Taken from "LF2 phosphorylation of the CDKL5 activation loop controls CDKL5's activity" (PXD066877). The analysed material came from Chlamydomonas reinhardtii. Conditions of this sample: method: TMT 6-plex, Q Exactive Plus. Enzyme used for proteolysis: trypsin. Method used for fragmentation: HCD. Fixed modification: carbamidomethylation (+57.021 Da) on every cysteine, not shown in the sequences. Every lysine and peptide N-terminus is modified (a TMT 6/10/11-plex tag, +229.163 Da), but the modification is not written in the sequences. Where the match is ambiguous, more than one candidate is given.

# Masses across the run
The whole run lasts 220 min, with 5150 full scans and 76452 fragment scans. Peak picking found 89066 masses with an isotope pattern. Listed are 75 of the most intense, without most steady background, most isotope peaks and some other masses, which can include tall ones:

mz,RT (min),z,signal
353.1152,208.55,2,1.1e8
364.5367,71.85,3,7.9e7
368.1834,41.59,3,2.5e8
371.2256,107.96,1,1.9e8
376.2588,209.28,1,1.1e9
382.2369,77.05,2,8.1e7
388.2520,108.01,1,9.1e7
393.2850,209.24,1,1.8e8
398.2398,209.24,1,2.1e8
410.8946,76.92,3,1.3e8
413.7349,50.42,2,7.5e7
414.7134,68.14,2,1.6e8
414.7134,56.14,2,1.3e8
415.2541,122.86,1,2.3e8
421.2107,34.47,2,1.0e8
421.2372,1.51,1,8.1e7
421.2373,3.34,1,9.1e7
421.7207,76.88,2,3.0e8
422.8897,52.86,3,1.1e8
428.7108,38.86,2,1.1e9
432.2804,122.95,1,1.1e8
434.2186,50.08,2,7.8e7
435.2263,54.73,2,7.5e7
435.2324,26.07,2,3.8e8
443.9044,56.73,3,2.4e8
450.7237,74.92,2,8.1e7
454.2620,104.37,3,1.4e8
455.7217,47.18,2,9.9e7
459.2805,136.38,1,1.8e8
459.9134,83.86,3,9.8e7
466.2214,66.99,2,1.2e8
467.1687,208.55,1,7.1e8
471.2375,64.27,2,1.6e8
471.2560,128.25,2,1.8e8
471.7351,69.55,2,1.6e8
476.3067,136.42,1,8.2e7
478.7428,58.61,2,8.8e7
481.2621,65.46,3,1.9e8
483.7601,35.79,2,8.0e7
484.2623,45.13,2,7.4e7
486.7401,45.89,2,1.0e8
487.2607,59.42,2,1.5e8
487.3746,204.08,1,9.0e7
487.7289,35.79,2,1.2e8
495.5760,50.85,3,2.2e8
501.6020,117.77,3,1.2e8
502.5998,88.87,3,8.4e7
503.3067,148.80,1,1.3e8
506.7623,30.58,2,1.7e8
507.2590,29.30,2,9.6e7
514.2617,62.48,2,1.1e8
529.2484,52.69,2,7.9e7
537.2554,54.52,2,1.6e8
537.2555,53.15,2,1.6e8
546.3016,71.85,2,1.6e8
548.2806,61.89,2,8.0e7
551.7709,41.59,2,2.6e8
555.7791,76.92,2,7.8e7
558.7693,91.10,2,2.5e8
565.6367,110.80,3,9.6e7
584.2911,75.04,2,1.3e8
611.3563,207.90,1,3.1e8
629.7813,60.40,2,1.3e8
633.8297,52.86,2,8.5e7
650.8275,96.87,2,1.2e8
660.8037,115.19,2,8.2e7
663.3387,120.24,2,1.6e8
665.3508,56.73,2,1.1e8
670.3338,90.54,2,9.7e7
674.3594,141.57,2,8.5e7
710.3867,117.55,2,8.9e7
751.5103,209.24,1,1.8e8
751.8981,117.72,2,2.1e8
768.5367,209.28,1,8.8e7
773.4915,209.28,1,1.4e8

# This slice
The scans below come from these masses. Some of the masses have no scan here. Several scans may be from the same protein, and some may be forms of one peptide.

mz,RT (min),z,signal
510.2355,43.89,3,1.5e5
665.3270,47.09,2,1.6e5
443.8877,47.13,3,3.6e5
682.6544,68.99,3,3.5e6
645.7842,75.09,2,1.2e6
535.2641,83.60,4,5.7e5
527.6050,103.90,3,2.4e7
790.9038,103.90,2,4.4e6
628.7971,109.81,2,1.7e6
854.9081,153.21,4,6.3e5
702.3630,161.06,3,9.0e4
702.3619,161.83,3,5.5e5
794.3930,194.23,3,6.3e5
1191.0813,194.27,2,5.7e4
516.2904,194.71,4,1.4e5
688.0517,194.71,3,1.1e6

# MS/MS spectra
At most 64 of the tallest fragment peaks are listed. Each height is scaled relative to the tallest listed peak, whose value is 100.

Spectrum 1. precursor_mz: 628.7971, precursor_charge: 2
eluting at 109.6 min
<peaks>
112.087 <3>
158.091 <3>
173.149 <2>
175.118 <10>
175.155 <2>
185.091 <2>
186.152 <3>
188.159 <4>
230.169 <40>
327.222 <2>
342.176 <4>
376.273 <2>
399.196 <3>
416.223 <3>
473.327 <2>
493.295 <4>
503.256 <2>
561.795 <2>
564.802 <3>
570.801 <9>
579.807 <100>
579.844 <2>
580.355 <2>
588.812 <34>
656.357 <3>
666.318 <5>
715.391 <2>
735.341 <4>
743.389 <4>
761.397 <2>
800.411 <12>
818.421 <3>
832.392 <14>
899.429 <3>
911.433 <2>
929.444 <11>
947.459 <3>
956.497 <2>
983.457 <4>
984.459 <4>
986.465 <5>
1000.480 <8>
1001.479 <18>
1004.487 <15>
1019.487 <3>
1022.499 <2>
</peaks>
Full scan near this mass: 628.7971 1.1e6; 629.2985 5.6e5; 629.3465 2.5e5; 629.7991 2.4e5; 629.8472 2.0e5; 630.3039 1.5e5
Match: PPS[Phospho]YSGPSR (99%)
Protein: Kinesin motor domain-containing protein (CHLRE_13g586500v5, A0A2K3D0S0)
Matched peaks:
175.12  y1
416.22  y4
503.26  y5
666.32  y6
327.22  b1
158.09  y1-NH3
342.18  y3-NH3
399.20  y4-NH3
735.34  y7-H3PO4
832.39  y8-H3PO4
493.30  b3-H3PO4
656.36  b4-H3PO4
743.39  b5-H3PO4
800.41  b6-H3PO4
579.81  precursor-H3PO4++
185.09  int. PS
112.09  immonium R-NH3
230.17  cleaved tag

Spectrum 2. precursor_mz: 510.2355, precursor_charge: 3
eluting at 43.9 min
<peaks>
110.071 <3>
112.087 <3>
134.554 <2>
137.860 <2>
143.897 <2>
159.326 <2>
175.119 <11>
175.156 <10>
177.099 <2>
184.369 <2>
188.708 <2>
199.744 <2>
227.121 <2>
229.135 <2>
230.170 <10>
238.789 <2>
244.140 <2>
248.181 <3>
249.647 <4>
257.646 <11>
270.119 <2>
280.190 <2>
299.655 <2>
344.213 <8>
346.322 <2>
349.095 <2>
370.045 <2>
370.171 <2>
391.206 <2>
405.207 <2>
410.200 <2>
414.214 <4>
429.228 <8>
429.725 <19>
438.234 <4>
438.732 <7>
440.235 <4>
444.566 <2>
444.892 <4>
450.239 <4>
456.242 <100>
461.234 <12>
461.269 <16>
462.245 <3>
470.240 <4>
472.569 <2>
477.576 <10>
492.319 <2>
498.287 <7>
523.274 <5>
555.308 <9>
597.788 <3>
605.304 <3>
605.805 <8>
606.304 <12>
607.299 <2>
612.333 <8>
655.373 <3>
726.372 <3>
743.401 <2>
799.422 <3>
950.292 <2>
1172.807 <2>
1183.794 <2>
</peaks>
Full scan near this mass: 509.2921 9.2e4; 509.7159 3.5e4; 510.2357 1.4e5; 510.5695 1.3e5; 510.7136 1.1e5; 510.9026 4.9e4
Match: GGPGGGNTM[Oxidation]GRS[Phospho]R (95%)
Protein: Kinesin motor domain-containing protein (CHLRE_13g586500v5, A0A2K3D0S0)
Matched peaks:
175.12  y1
344.21  b2
498.29  b4
555.31  b5
612.33  b6
726.37  b7
244.14  y2-H3PO4
229.14  y4-H3PO4++
410.20  y7-H3PO4++
477.58  precursor-H3PO4+++
112.09  immonium R-NH3
230.17  cleaved tag

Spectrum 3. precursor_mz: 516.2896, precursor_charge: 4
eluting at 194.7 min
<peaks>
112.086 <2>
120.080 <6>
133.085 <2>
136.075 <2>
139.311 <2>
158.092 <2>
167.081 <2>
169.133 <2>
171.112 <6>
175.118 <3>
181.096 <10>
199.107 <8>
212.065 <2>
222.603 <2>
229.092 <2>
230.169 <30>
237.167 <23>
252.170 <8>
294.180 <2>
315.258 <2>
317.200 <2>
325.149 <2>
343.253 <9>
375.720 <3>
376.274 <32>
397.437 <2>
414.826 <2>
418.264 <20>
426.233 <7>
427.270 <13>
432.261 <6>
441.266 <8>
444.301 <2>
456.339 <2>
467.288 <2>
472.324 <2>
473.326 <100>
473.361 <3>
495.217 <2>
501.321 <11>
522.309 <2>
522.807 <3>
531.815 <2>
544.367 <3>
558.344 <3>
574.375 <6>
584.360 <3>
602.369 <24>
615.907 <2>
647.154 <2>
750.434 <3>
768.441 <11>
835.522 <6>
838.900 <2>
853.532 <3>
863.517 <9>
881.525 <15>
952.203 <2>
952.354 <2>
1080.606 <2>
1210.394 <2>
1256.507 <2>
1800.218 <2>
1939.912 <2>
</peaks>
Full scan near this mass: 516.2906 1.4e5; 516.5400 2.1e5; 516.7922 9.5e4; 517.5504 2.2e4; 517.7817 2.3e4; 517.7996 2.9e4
Match: LTGTPS[Phospho]LPTLNNAPK (95%)
Protein: Uncharacterized protein (CHLRE_03g161550v5, A8IFZ1)
Matched peaks:
376.27  y1
473.33  y2
237.17  y2++
544.37  y3
343.25  b1
444.30  b2
501.32  b3
602.37  b4
584.36  b4-H2O
768.44  b6-H3PO4
881.53  b7-H3PO4
315.26  a1
574.38  a4
171.11  int. TP-CO
181.10  int. TP-H2O
199.11  int. TP
229.09  int. NN
426.23  int. PTLN
230.17  cleaved tag

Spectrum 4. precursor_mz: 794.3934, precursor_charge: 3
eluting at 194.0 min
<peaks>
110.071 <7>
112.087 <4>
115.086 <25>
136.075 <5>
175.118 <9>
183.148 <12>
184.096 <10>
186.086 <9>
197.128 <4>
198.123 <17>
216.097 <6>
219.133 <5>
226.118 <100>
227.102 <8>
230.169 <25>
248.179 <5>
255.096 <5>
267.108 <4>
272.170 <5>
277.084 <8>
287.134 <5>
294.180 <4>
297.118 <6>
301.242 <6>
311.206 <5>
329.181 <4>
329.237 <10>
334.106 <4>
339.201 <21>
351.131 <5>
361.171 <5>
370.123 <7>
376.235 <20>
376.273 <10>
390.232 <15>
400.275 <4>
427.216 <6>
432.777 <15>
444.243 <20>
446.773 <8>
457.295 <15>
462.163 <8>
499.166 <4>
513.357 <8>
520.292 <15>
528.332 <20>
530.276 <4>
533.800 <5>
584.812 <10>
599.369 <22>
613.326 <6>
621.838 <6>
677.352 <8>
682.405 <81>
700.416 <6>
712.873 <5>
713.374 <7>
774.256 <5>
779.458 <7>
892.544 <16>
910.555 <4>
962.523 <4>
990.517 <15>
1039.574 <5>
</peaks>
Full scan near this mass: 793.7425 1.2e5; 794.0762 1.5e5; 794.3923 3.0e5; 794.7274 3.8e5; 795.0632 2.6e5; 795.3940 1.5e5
Match: VQAAT[Phospho]PIM[Oxidation]EGQANTSLPQIS (99%)
Protein: Uncharacterized protein (CHLRE_03g161550v5, A8IFZ1)
Matched peaks:
219.13  y2
444.24  y4
329.24  b1
457.30  b2
528.33  b3
599.37  b4
990.52  b7
329.18  y3-H2O
427.22  y4-NH3
682.41  b5-H3PO4
779.46  b6-H3PO4
892.54  b7-H3PO4
1039.57  b8-H3PO4
301.24  a1
962.52  a7
287.13  int. ANT
334.11  int. M[Oxidation]EG
339.20  int. LPQ
462.16  int. M[Oxidation]EGQ
230.17  cleaved tag

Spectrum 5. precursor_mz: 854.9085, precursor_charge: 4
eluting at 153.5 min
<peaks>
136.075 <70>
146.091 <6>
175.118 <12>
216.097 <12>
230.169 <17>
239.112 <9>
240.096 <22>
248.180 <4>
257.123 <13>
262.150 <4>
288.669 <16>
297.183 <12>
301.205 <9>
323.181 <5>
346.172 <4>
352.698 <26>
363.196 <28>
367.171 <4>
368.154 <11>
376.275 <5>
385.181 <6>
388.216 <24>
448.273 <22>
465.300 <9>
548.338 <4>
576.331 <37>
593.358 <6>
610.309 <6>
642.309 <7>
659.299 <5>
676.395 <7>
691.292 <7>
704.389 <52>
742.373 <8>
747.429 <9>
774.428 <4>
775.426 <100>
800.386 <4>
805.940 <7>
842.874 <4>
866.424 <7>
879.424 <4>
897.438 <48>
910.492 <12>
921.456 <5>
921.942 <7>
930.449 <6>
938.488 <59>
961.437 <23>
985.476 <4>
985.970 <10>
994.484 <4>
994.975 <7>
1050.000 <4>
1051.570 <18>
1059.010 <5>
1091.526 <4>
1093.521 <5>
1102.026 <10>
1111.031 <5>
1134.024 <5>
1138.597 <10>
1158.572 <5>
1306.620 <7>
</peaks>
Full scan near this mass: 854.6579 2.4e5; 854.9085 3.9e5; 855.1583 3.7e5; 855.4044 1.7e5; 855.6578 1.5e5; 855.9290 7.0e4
Match: AFQQAYLSQQQQQQQPRS[Phospho]PPAAM[Oxidation]DTSR picked at isotope +1 (98%)
Protein: Kinesin motor domain-containing protein (CHLRE_13g586500v5, A0A2K3D0S0)
Matched peaks:
175.12  y1
262.15  y2
363.20  y3
961.44  y9
691.29  y12++
301.21  b1
448.27  b2
576.33  b3
704.39  b4
775.43  b5
938.49  b6
1051.57  b7
1138.60  b8
346.17  y3-NH3
800.39  y8-CH4SO
897.44  y9-CH4SO
642.31  y12-H3PO4++
659.30  y12-CH4SO++
1134.02  y20-H3PO4++
921.46  b6-NH3
548.34  a3
676.40  a4
747.43  a5
910.49  a6
216.10  int. SQ
257.12  int. QQ
385.18  int. QQQ
136.08  immonium Y
230.17  cleaved tag

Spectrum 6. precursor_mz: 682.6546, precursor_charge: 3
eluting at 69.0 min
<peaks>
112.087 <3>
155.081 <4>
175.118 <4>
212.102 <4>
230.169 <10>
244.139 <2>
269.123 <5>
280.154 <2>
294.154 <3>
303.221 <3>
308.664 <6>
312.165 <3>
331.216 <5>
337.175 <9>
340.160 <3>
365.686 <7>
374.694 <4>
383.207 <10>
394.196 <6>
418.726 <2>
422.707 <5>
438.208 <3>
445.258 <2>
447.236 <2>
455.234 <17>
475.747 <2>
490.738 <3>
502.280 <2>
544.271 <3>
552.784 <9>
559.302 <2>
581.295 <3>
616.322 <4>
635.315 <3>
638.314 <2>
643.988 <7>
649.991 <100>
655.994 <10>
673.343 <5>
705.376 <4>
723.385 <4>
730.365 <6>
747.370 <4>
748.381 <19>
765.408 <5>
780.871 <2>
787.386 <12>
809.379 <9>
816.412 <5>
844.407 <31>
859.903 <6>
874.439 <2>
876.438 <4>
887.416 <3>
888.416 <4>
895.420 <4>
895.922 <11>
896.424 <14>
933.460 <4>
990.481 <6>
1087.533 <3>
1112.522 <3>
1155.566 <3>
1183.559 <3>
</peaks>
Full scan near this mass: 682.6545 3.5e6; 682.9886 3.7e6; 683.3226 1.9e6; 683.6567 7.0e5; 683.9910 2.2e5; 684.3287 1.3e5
Match: TGGGGGGGGGPGGGAPGRPNS[Phospho]R (99%)
Protein: Kinesin motor domain-containing protein (CHLRE_13g586500v5, A0A2K3D0S0)
Matched peaks:
175.12  y1
331.22  b1
445.26  b3
502.28  b4
559.30  b5
616.32  b6
673.34  b7
730.37  b8
787.39  b9
844.41  b10
1112.52  b14
1183.56  b15
747.37  b18++
244.14  y2-H3PO4
455.23  y4-H3PO4
765.41  y7-H3PO4
383.21  y7-H3PO4++
418.73  y8-H3PO4++
447.24  y9-H3PO4++
475.75  y10-H3PO4++
552.78  y12-H3PO4++
581.30  y13-H3PO4++
638.31  y15-H3PO4++
780.87  y20-H3PO4++
809.38  y21-H3PO4++
303.22  a1
816.41  a10
1155.57  a15
649.99  precursor-H3PO4+++
155.08  int. GP
212.10  int. PN
269.12  int. GGGP
340.16  int. PGGGA
112.09  immonium R-NH3
230.17  cleaved tag

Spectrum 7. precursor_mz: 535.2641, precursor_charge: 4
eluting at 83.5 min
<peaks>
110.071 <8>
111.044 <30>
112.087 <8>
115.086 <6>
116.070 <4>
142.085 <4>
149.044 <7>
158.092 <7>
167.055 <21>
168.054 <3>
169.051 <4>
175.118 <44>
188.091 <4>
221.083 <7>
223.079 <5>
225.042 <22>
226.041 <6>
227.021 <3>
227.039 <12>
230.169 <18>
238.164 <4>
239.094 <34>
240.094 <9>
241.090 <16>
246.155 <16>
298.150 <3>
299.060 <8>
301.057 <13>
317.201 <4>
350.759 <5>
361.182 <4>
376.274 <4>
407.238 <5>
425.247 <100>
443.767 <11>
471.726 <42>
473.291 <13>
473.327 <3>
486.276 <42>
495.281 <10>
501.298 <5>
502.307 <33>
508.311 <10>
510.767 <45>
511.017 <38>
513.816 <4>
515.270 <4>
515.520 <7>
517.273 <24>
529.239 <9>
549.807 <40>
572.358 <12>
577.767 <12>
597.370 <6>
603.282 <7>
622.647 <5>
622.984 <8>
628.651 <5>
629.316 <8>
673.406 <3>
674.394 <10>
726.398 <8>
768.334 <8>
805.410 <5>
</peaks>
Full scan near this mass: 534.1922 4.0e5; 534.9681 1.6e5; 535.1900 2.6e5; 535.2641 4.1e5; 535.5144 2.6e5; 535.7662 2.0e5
Match: SVGVTGRPN[Deamidated]GGS[Phospho]RGNAADR (90%)
Protein: Kinesin motor domain-containing protein (CHLRE_13g586500v5, A0A2K3D0S0)
Matched peaks:
175.12  y1
361.18  y3
603.28  y6
317.20  b1
473.29  b3
572.36  b4
673.41  b5
443.77  b7++
549.81  b9++
158.09  y1-NH3
529.24  y5-NH3
471.73  y10-H3PO4++
577.77  y12-H3PO4++
510.77  precursor-H3PO4++++
112.09  immonium R-NH3
230.17  cleaved tag
511.02  precursor-H3PO4++++ 13C

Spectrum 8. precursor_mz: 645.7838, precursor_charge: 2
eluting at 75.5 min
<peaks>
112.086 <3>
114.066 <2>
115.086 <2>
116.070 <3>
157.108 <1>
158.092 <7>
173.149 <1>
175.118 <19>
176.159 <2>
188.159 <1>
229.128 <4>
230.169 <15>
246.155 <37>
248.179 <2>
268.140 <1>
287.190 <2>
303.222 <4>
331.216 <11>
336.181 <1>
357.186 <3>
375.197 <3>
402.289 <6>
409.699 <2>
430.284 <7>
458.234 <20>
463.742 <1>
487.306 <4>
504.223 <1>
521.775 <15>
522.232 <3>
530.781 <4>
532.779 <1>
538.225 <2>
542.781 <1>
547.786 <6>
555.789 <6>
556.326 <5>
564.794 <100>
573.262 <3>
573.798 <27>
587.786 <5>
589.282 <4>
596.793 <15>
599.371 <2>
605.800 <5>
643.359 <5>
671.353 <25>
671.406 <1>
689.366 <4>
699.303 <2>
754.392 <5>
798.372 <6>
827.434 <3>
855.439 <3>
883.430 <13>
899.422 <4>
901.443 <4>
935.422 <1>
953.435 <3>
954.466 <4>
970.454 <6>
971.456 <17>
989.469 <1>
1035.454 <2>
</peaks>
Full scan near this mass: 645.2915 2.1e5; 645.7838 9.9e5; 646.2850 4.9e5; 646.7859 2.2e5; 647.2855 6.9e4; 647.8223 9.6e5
Match: TVGS[Phospho]DM[Oxidation]EAR (99%)
Protein: Uncharacterized protein (CHLRE_02g147300v5, A0A2K3E3M7)
Matched peaks:
175.12  y1
246.16  y2
375.20  y3
522.23  y4
331.22  b1
430.28  b2
487.31  b3
157.11  y1-H2O
158.09  y1-NH3
229.13  y2-NH3
357.19  y3-H2O
458.23  y4-CH4SO
504.22  y4-H2O
573.26  y5-CH4SO
556.33  b4-H3PO4
671.35  b5-H3PO4
303.22  a1
402.29  a2
596.79  precursor-H3PO4++
112.09  immonium R-NH3
230.17  cleaved tag

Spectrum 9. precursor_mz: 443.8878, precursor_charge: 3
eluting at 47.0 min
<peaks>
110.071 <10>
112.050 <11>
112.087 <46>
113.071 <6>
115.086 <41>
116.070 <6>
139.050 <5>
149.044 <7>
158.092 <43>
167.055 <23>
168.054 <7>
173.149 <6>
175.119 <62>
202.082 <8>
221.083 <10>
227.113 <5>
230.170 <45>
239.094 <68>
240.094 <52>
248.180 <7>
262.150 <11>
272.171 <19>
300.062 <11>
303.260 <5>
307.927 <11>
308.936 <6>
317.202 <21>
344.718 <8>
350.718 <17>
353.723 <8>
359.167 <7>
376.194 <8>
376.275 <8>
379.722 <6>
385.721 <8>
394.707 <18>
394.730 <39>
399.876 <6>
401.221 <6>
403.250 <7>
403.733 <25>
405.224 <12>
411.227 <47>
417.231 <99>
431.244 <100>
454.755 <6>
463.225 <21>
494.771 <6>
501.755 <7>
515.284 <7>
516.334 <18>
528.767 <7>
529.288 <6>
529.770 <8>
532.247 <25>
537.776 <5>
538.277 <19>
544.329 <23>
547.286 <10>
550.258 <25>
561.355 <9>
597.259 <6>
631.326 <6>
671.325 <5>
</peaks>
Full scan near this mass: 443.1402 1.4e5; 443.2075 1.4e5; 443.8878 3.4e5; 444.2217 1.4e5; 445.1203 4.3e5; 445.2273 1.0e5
Match: SNLRS[Phospho]SNSR (90%) / SNLRSS[Phospho]NSR (5%)
The site of the modification is ambiguous.
Protein: Kinesin motor domain-containing protein (CHLRE_13g586500v5, A0A2K3D0S0)
Matched peaks (best match):
175.12  y1
262.15  y2
376.19  y3
463.23  y4
317.20  b1
431.24  b2
544.33  b3
350.72  b4++
158.09  y1-NH3
359.17  y3-NH3
532.25  y5-H3PO4
401.22  y7-H3PO4++
403.25  a2
516.33  a3
411.23  precursor-H3PO4+++
112.09  immonium R-NH3
230.17  cleaved tag

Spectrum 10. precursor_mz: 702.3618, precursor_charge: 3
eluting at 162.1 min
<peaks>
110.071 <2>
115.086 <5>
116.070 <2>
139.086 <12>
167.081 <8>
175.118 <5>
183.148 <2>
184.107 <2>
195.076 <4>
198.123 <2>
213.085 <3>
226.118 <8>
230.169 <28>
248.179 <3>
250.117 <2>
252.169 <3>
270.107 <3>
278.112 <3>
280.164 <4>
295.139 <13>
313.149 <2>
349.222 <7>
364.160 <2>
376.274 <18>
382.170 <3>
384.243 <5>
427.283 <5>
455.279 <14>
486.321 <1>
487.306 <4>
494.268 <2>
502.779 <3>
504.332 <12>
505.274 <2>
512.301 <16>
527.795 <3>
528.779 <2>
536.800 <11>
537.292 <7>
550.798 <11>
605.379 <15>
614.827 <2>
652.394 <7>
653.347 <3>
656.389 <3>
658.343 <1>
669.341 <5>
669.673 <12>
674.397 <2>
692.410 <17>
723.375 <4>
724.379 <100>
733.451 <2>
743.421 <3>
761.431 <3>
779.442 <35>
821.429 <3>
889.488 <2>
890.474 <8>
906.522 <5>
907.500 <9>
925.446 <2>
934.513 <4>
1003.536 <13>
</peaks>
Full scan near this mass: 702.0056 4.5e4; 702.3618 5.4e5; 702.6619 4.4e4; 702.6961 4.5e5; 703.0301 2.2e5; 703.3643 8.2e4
Match: PGAGPDPLS[Phospho]PQSSTQK (99%)
Protein: Uncharacterized protein (CHLRE_03g161550v5, A8IFZ1)
Matched peaks:
376.27  y1
504.33  y2
605.38  y3
692.41  y4
779.44  y5
907.50  y6
502.78  y7++
384.24  b2
455.28  b3
512.30  b4
724.38  b6
821.43  b7
934.51  b8
486.32  y2-H2O
487.31  y2-NH3
674.40  y4-H2O
761.43  y5-H2O
889.49  y6-H2O
890.47  y6-NH3
494.27  y7-NH3++
537.29  y8-H3PO4++
1003.54  b9-H3PO4
427.28  a3
906.52  a8
198.12  int. PQ-CO
213.09  int. PD
226.12  int. PQ
270.11  int. GPD
295.14  int. PQS-H2O
313.15  int. PQS
230.17  cleaved tag

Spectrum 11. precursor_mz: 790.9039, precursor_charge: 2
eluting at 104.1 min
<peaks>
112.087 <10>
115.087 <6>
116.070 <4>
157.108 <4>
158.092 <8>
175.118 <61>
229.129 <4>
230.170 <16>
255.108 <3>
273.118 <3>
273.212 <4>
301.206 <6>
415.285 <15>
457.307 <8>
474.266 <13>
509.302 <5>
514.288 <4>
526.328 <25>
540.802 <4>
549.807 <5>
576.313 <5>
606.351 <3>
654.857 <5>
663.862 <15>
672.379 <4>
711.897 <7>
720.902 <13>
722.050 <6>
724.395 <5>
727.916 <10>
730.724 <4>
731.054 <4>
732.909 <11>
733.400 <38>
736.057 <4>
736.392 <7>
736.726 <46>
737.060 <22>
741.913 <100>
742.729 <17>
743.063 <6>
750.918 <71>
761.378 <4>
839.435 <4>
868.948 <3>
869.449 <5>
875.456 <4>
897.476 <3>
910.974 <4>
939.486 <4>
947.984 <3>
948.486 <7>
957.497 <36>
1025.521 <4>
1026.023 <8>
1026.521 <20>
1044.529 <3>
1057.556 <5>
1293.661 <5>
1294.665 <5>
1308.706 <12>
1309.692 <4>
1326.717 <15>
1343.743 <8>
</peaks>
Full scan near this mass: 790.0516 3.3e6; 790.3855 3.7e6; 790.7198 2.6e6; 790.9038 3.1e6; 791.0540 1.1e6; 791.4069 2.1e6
Match: ARS[Phospho]PVASEALDR (99%)
Protein: Uncharacterized protein (CHLRE_03g161550v5, A8IFZ1)
Matched peaks:
175.12  y1
474.27  y4
761.38  y7
957.50  y9
301.21  b1
457.31  b2
157.11  y1-H2O
158.09  y1-NH3
273.12  y2-NH3
939.49  y9-H2O
1026.52  y10-H3PO4
526.33  b3-H3PO4
540.80  b9-H3PO4++
1308.71  b11-H3PO4
654.86  b11-H3PO4++
273.21  a1
741.91  precursor-H3PO4++
112.09  immonium R-NH3
230.17  cleaved tag

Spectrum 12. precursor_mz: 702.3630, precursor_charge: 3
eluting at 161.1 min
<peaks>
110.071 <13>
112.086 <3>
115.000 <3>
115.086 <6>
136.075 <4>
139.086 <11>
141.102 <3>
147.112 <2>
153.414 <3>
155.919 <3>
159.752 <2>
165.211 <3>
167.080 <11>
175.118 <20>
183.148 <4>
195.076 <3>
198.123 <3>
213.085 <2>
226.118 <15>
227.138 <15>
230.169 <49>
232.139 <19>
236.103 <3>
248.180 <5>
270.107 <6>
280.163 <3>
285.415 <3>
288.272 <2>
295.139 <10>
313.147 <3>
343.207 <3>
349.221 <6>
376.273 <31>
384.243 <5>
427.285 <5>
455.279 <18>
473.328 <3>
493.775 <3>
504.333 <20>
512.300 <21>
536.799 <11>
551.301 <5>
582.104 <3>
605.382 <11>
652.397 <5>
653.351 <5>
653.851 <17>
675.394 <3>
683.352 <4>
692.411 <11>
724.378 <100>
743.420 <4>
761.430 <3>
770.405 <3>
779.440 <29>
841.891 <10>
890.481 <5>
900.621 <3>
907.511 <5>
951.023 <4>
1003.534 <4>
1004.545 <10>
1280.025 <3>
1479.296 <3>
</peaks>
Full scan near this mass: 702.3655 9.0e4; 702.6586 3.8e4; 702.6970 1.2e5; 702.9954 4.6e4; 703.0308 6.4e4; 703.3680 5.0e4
Same precursor as scan 10. Shared peaks include that scan's b4, b6, y1, y2, y3, y4, y5 and y6.
Match: PGAGPDPLS[Phospho]PQSSTQK (99%)
Protein: Uncharacterized protein (CHLRE_03g161550v5, A8IFZ1)
Matched peaks:
376.27  y1
504.33  y2
605.38  y3
692.41  y4
779.44  y5
907.51  y6
1004.55  y7
384.24  b2
455.28  b3
512.30  b4
724.38  b6
761.43  y5-H2O
890.48  y6-NH3
493.78  y7-H2O++
1003.53  b9-H3PO4
427.29  a3
198.12  int. PQ-CO
213.09  int. PD
226.12  int. PQ
270.11  int. GPD
295.14  int. PQS-H2O
313.15  int. PQS
230.17  cleaved tag

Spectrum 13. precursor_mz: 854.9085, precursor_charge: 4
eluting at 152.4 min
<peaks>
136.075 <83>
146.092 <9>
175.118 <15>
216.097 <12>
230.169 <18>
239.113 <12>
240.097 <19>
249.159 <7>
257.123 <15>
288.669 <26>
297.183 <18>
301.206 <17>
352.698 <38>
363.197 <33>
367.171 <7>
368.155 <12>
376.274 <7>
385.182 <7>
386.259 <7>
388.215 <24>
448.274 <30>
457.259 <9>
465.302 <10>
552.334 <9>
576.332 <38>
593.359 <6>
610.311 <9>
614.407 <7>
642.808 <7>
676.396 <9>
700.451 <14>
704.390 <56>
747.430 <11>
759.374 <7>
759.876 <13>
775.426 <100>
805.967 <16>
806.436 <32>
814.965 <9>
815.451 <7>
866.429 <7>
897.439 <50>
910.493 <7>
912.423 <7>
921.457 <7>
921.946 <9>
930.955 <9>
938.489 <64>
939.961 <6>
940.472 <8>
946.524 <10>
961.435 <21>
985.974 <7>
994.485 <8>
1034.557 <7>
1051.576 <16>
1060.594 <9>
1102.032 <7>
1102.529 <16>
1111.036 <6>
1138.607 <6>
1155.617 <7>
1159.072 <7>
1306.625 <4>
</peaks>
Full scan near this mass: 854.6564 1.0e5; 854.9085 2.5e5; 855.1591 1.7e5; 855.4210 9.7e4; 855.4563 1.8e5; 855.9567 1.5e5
Match: AFQQAYLSQQQQQQQPRS[Phospho]PPAAM[Oxidation]DTSR picked at isotope +1 (85%) / another sequence or form (15%)
Protein: Kinesin motor domain-containing protein (CHLRE_13g586500v5, A0A2K3D0S0)
Matched peaks:
175.12  y1
363.20  y3
961.44  y9
301.21  b1
448.27  b2
576.33  b3
704.39  b4
775.43  b5
938.49  b6
1051.58  b7
1138.61  b8
897.44  y9-CH4SO
921.46  b6-NH3
676.40  a4
747.43  a5
910.49  a6
216.10  int. SQ
257.12  int. QQ
385.18  int. QQQ
136.08  immonium Y
230.17  cleaved tag

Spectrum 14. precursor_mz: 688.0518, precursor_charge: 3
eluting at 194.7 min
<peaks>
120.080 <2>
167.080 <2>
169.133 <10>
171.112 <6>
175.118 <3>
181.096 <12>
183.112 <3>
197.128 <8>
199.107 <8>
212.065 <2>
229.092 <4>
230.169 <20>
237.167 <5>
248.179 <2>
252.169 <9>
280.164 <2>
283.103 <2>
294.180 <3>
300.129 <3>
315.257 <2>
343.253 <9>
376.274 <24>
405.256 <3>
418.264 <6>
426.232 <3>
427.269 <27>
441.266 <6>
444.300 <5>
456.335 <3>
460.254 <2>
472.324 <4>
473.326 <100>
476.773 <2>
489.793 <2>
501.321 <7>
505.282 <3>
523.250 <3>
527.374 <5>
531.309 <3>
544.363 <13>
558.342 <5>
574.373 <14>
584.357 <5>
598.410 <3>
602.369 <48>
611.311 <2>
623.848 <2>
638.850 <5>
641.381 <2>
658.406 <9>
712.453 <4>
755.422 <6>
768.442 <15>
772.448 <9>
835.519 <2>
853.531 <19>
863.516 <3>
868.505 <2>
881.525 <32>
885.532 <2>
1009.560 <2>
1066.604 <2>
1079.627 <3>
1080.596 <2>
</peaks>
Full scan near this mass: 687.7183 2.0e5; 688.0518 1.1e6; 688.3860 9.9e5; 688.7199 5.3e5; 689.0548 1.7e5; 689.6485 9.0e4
Same neutral mass as scan 3, at another charge and at about the same time. Shared peaks include scan 3's b1, b2, b3, b4, y1, y2, y2++ and y3.
Match: LTGTPS[Phospho]LPTLNNAPK (98%)
Protein: Uncharacterized protein (CHLRE_03g161550v5, A8IFZ1)
Matched peaks:
376.27  y1
473.33  y2
237.17  y2++
544.36  y3
658.41  y4
772.45  y5
885.53  y6
343.25  b1
444.30  b2
501.32  b3
602.37  b4
641.38  y4-NH3
755.42  y5-NH3
868.51  y6-NH3
1066.60  y8-NH3
584.36  b4-H2O
768.44  b6-H3PO4
881.53  b7-H3PO4
1079.63  b9-H3PO4
315.26  a1
574.37  a4
171.11  int. TP-CO
181.10  int. TP-H2O
199.11  int. TP
229.09  int. NN
300.13  int. NNA
426.23  int. PTLN
611.31  int. PTLNNA
230.17  cleaved tag

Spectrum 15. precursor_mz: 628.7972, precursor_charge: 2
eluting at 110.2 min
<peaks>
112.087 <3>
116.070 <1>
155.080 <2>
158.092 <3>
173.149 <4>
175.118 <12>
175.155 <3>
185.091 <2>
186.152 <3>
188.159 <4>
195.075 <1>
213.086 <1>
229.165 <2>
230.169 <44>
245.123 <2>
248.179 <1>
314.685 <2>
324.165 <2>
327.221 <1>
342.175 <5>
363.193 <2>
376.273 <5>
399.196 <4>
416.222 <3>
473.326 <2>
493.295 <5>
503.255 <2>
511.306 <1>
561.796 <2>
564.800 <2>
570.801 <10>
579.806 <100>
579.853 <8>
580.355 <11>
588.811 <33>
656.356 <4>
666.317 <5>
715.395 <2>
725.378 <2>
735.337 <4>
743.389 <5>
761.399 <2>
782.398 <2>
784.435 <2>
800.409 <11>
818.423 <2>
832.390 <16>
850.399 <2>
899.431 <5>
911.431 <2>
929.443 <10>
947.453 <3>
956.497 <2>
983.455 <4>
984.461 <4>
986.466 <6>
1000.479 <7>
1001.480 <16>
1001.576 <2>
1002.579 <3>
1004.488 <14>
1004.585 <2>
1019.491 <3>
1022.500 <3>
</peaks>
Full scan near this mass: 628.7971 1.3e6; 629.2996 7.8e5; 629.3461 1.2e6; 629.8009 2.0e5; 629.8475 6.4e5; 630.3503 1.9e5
The same precursor as scan 1. The peaks in common include scan 1's b1, y1, y4, y5 and y6.
Match: PPS[Phospho]YSGPSR (99%)
Protein: Kinesin motor domain-containing protein (CHLRE_13g586500v5, A0A2K3D0S0)
Matched peaks:
175.12  y1
416.22  y4
503.26  y5
666.32  y6
327.22  b1
158.09  y1-NH3
245.12  y2-NH3
342.18  y3-NH3
399.20  y4-NH3
735.34  y7-H3PO4
832.39  y8-H3PO4
493.30  b3-H3PO4
656.36  b4-H3PO4
743.39  b5-H3PO4
800.41  b6-H3PO4
579.81  precursor-H3PO4++
155.08  int. GP
185.09  int. PS
112.09  immonium R-NH3
230.17  cleaved tag

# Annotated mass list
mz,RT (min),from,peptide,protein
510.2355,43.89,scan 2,GGPGGGNTM[Oxidation]GRS[Phospho]R,Kinesin motor domain-containing protein (A0A2K3D0S0)
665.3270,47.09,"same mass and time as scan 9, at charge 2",SNLRS[Phospho]SNSR (site uncertain),Kinesin motor domain-containing protein (A0A2K3D0S0)
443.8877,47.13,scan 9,SNLRS[Phospho]SNSR (site uncertain),Kinesin motor domain-containing protein (A0A2K3D0S0)
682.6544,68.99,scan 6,TGGGGGGGGGPGGGAPGRPNS[Phospho]R,Kinesin motor domain-containing protein (A0A2K3D0S0)
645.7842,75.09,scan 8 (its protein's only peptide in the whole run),TVGS[Phospho]DM[Oxidation]EAR,Uncharacterized protein (A0A2K3E3M7) (rests on one peptide)
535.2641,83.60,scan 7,SVGVTGRPN[Deamidated]GGS[Phospho]RGNAADR,Kinesin motor domain-containing protein (A0A2K3D0S0)
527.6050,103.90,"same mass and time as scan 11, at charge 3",ARS[Phospho]PVASEALDR,Uncharacterized protein (A8IFZ1)
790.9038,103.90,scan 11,ARS[Phospho]PVASEALDR,Uncharacterized protein (A8IFZ1)
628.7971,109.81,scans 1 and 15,PPS[Phospho]YSGPSR,Kinesin motor domain-containing protein (A0A2K3D0S0)
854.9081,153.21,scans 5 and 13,AFQQAYLSQQQQQQQPRS[Phospho]PPAAM[Oxidation]DTSR picked at isotope +1,Kinesin motor domain-containing protein (A0A2K3D0S0)
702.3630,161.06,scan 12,PGAGPDPLS[Phospho]PQSSTQK,Uncharacterized protein (A8IFZ1)
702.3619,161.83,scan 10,PGAGPDPLS[Phospho]PQSSTQK,Uncharacterized protein (A8IFZ1)
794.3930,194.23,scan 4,VQAAT[Phospho]PIM[Oxidation]EGQANTSLPQIS,Uncharacterized protein (A8IFZ1)
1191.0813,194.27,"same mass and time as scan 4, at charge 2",VQAAT[Phospho]PIM[Oxidation]EGQANTSLPQIS,Uncharacterized protein (A8IFZ1)
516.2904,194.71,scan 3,LTGTPS[Phospho]LPTLNNAPK,Uncharacterized protein (A8IFZ1)
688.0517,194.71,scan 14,LTGTPS[Phospho]LPTLNNAPK,Uncharacterized protein (A8IFZ1)

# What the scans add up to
- Scans 1, 2, 5, 6, 7, 9, 13 and 15: 6 peptides of Kinesin motor domain-containing protein (CHLRE_13g586500v5, A0A2K3D0S0). These scans cover residues 2-10, 589-610, 623-644, 815-841 and 1143-1161 of its 1201 residues.
- Scans 3, 4, 10, 11, 12 and 14: 4 peptides of Uncharacterized protein (CHLRE_03g161550v5, A8IFZ1). These scans cover residues 1010-1025 and 1076-1122 of its 1122 residues.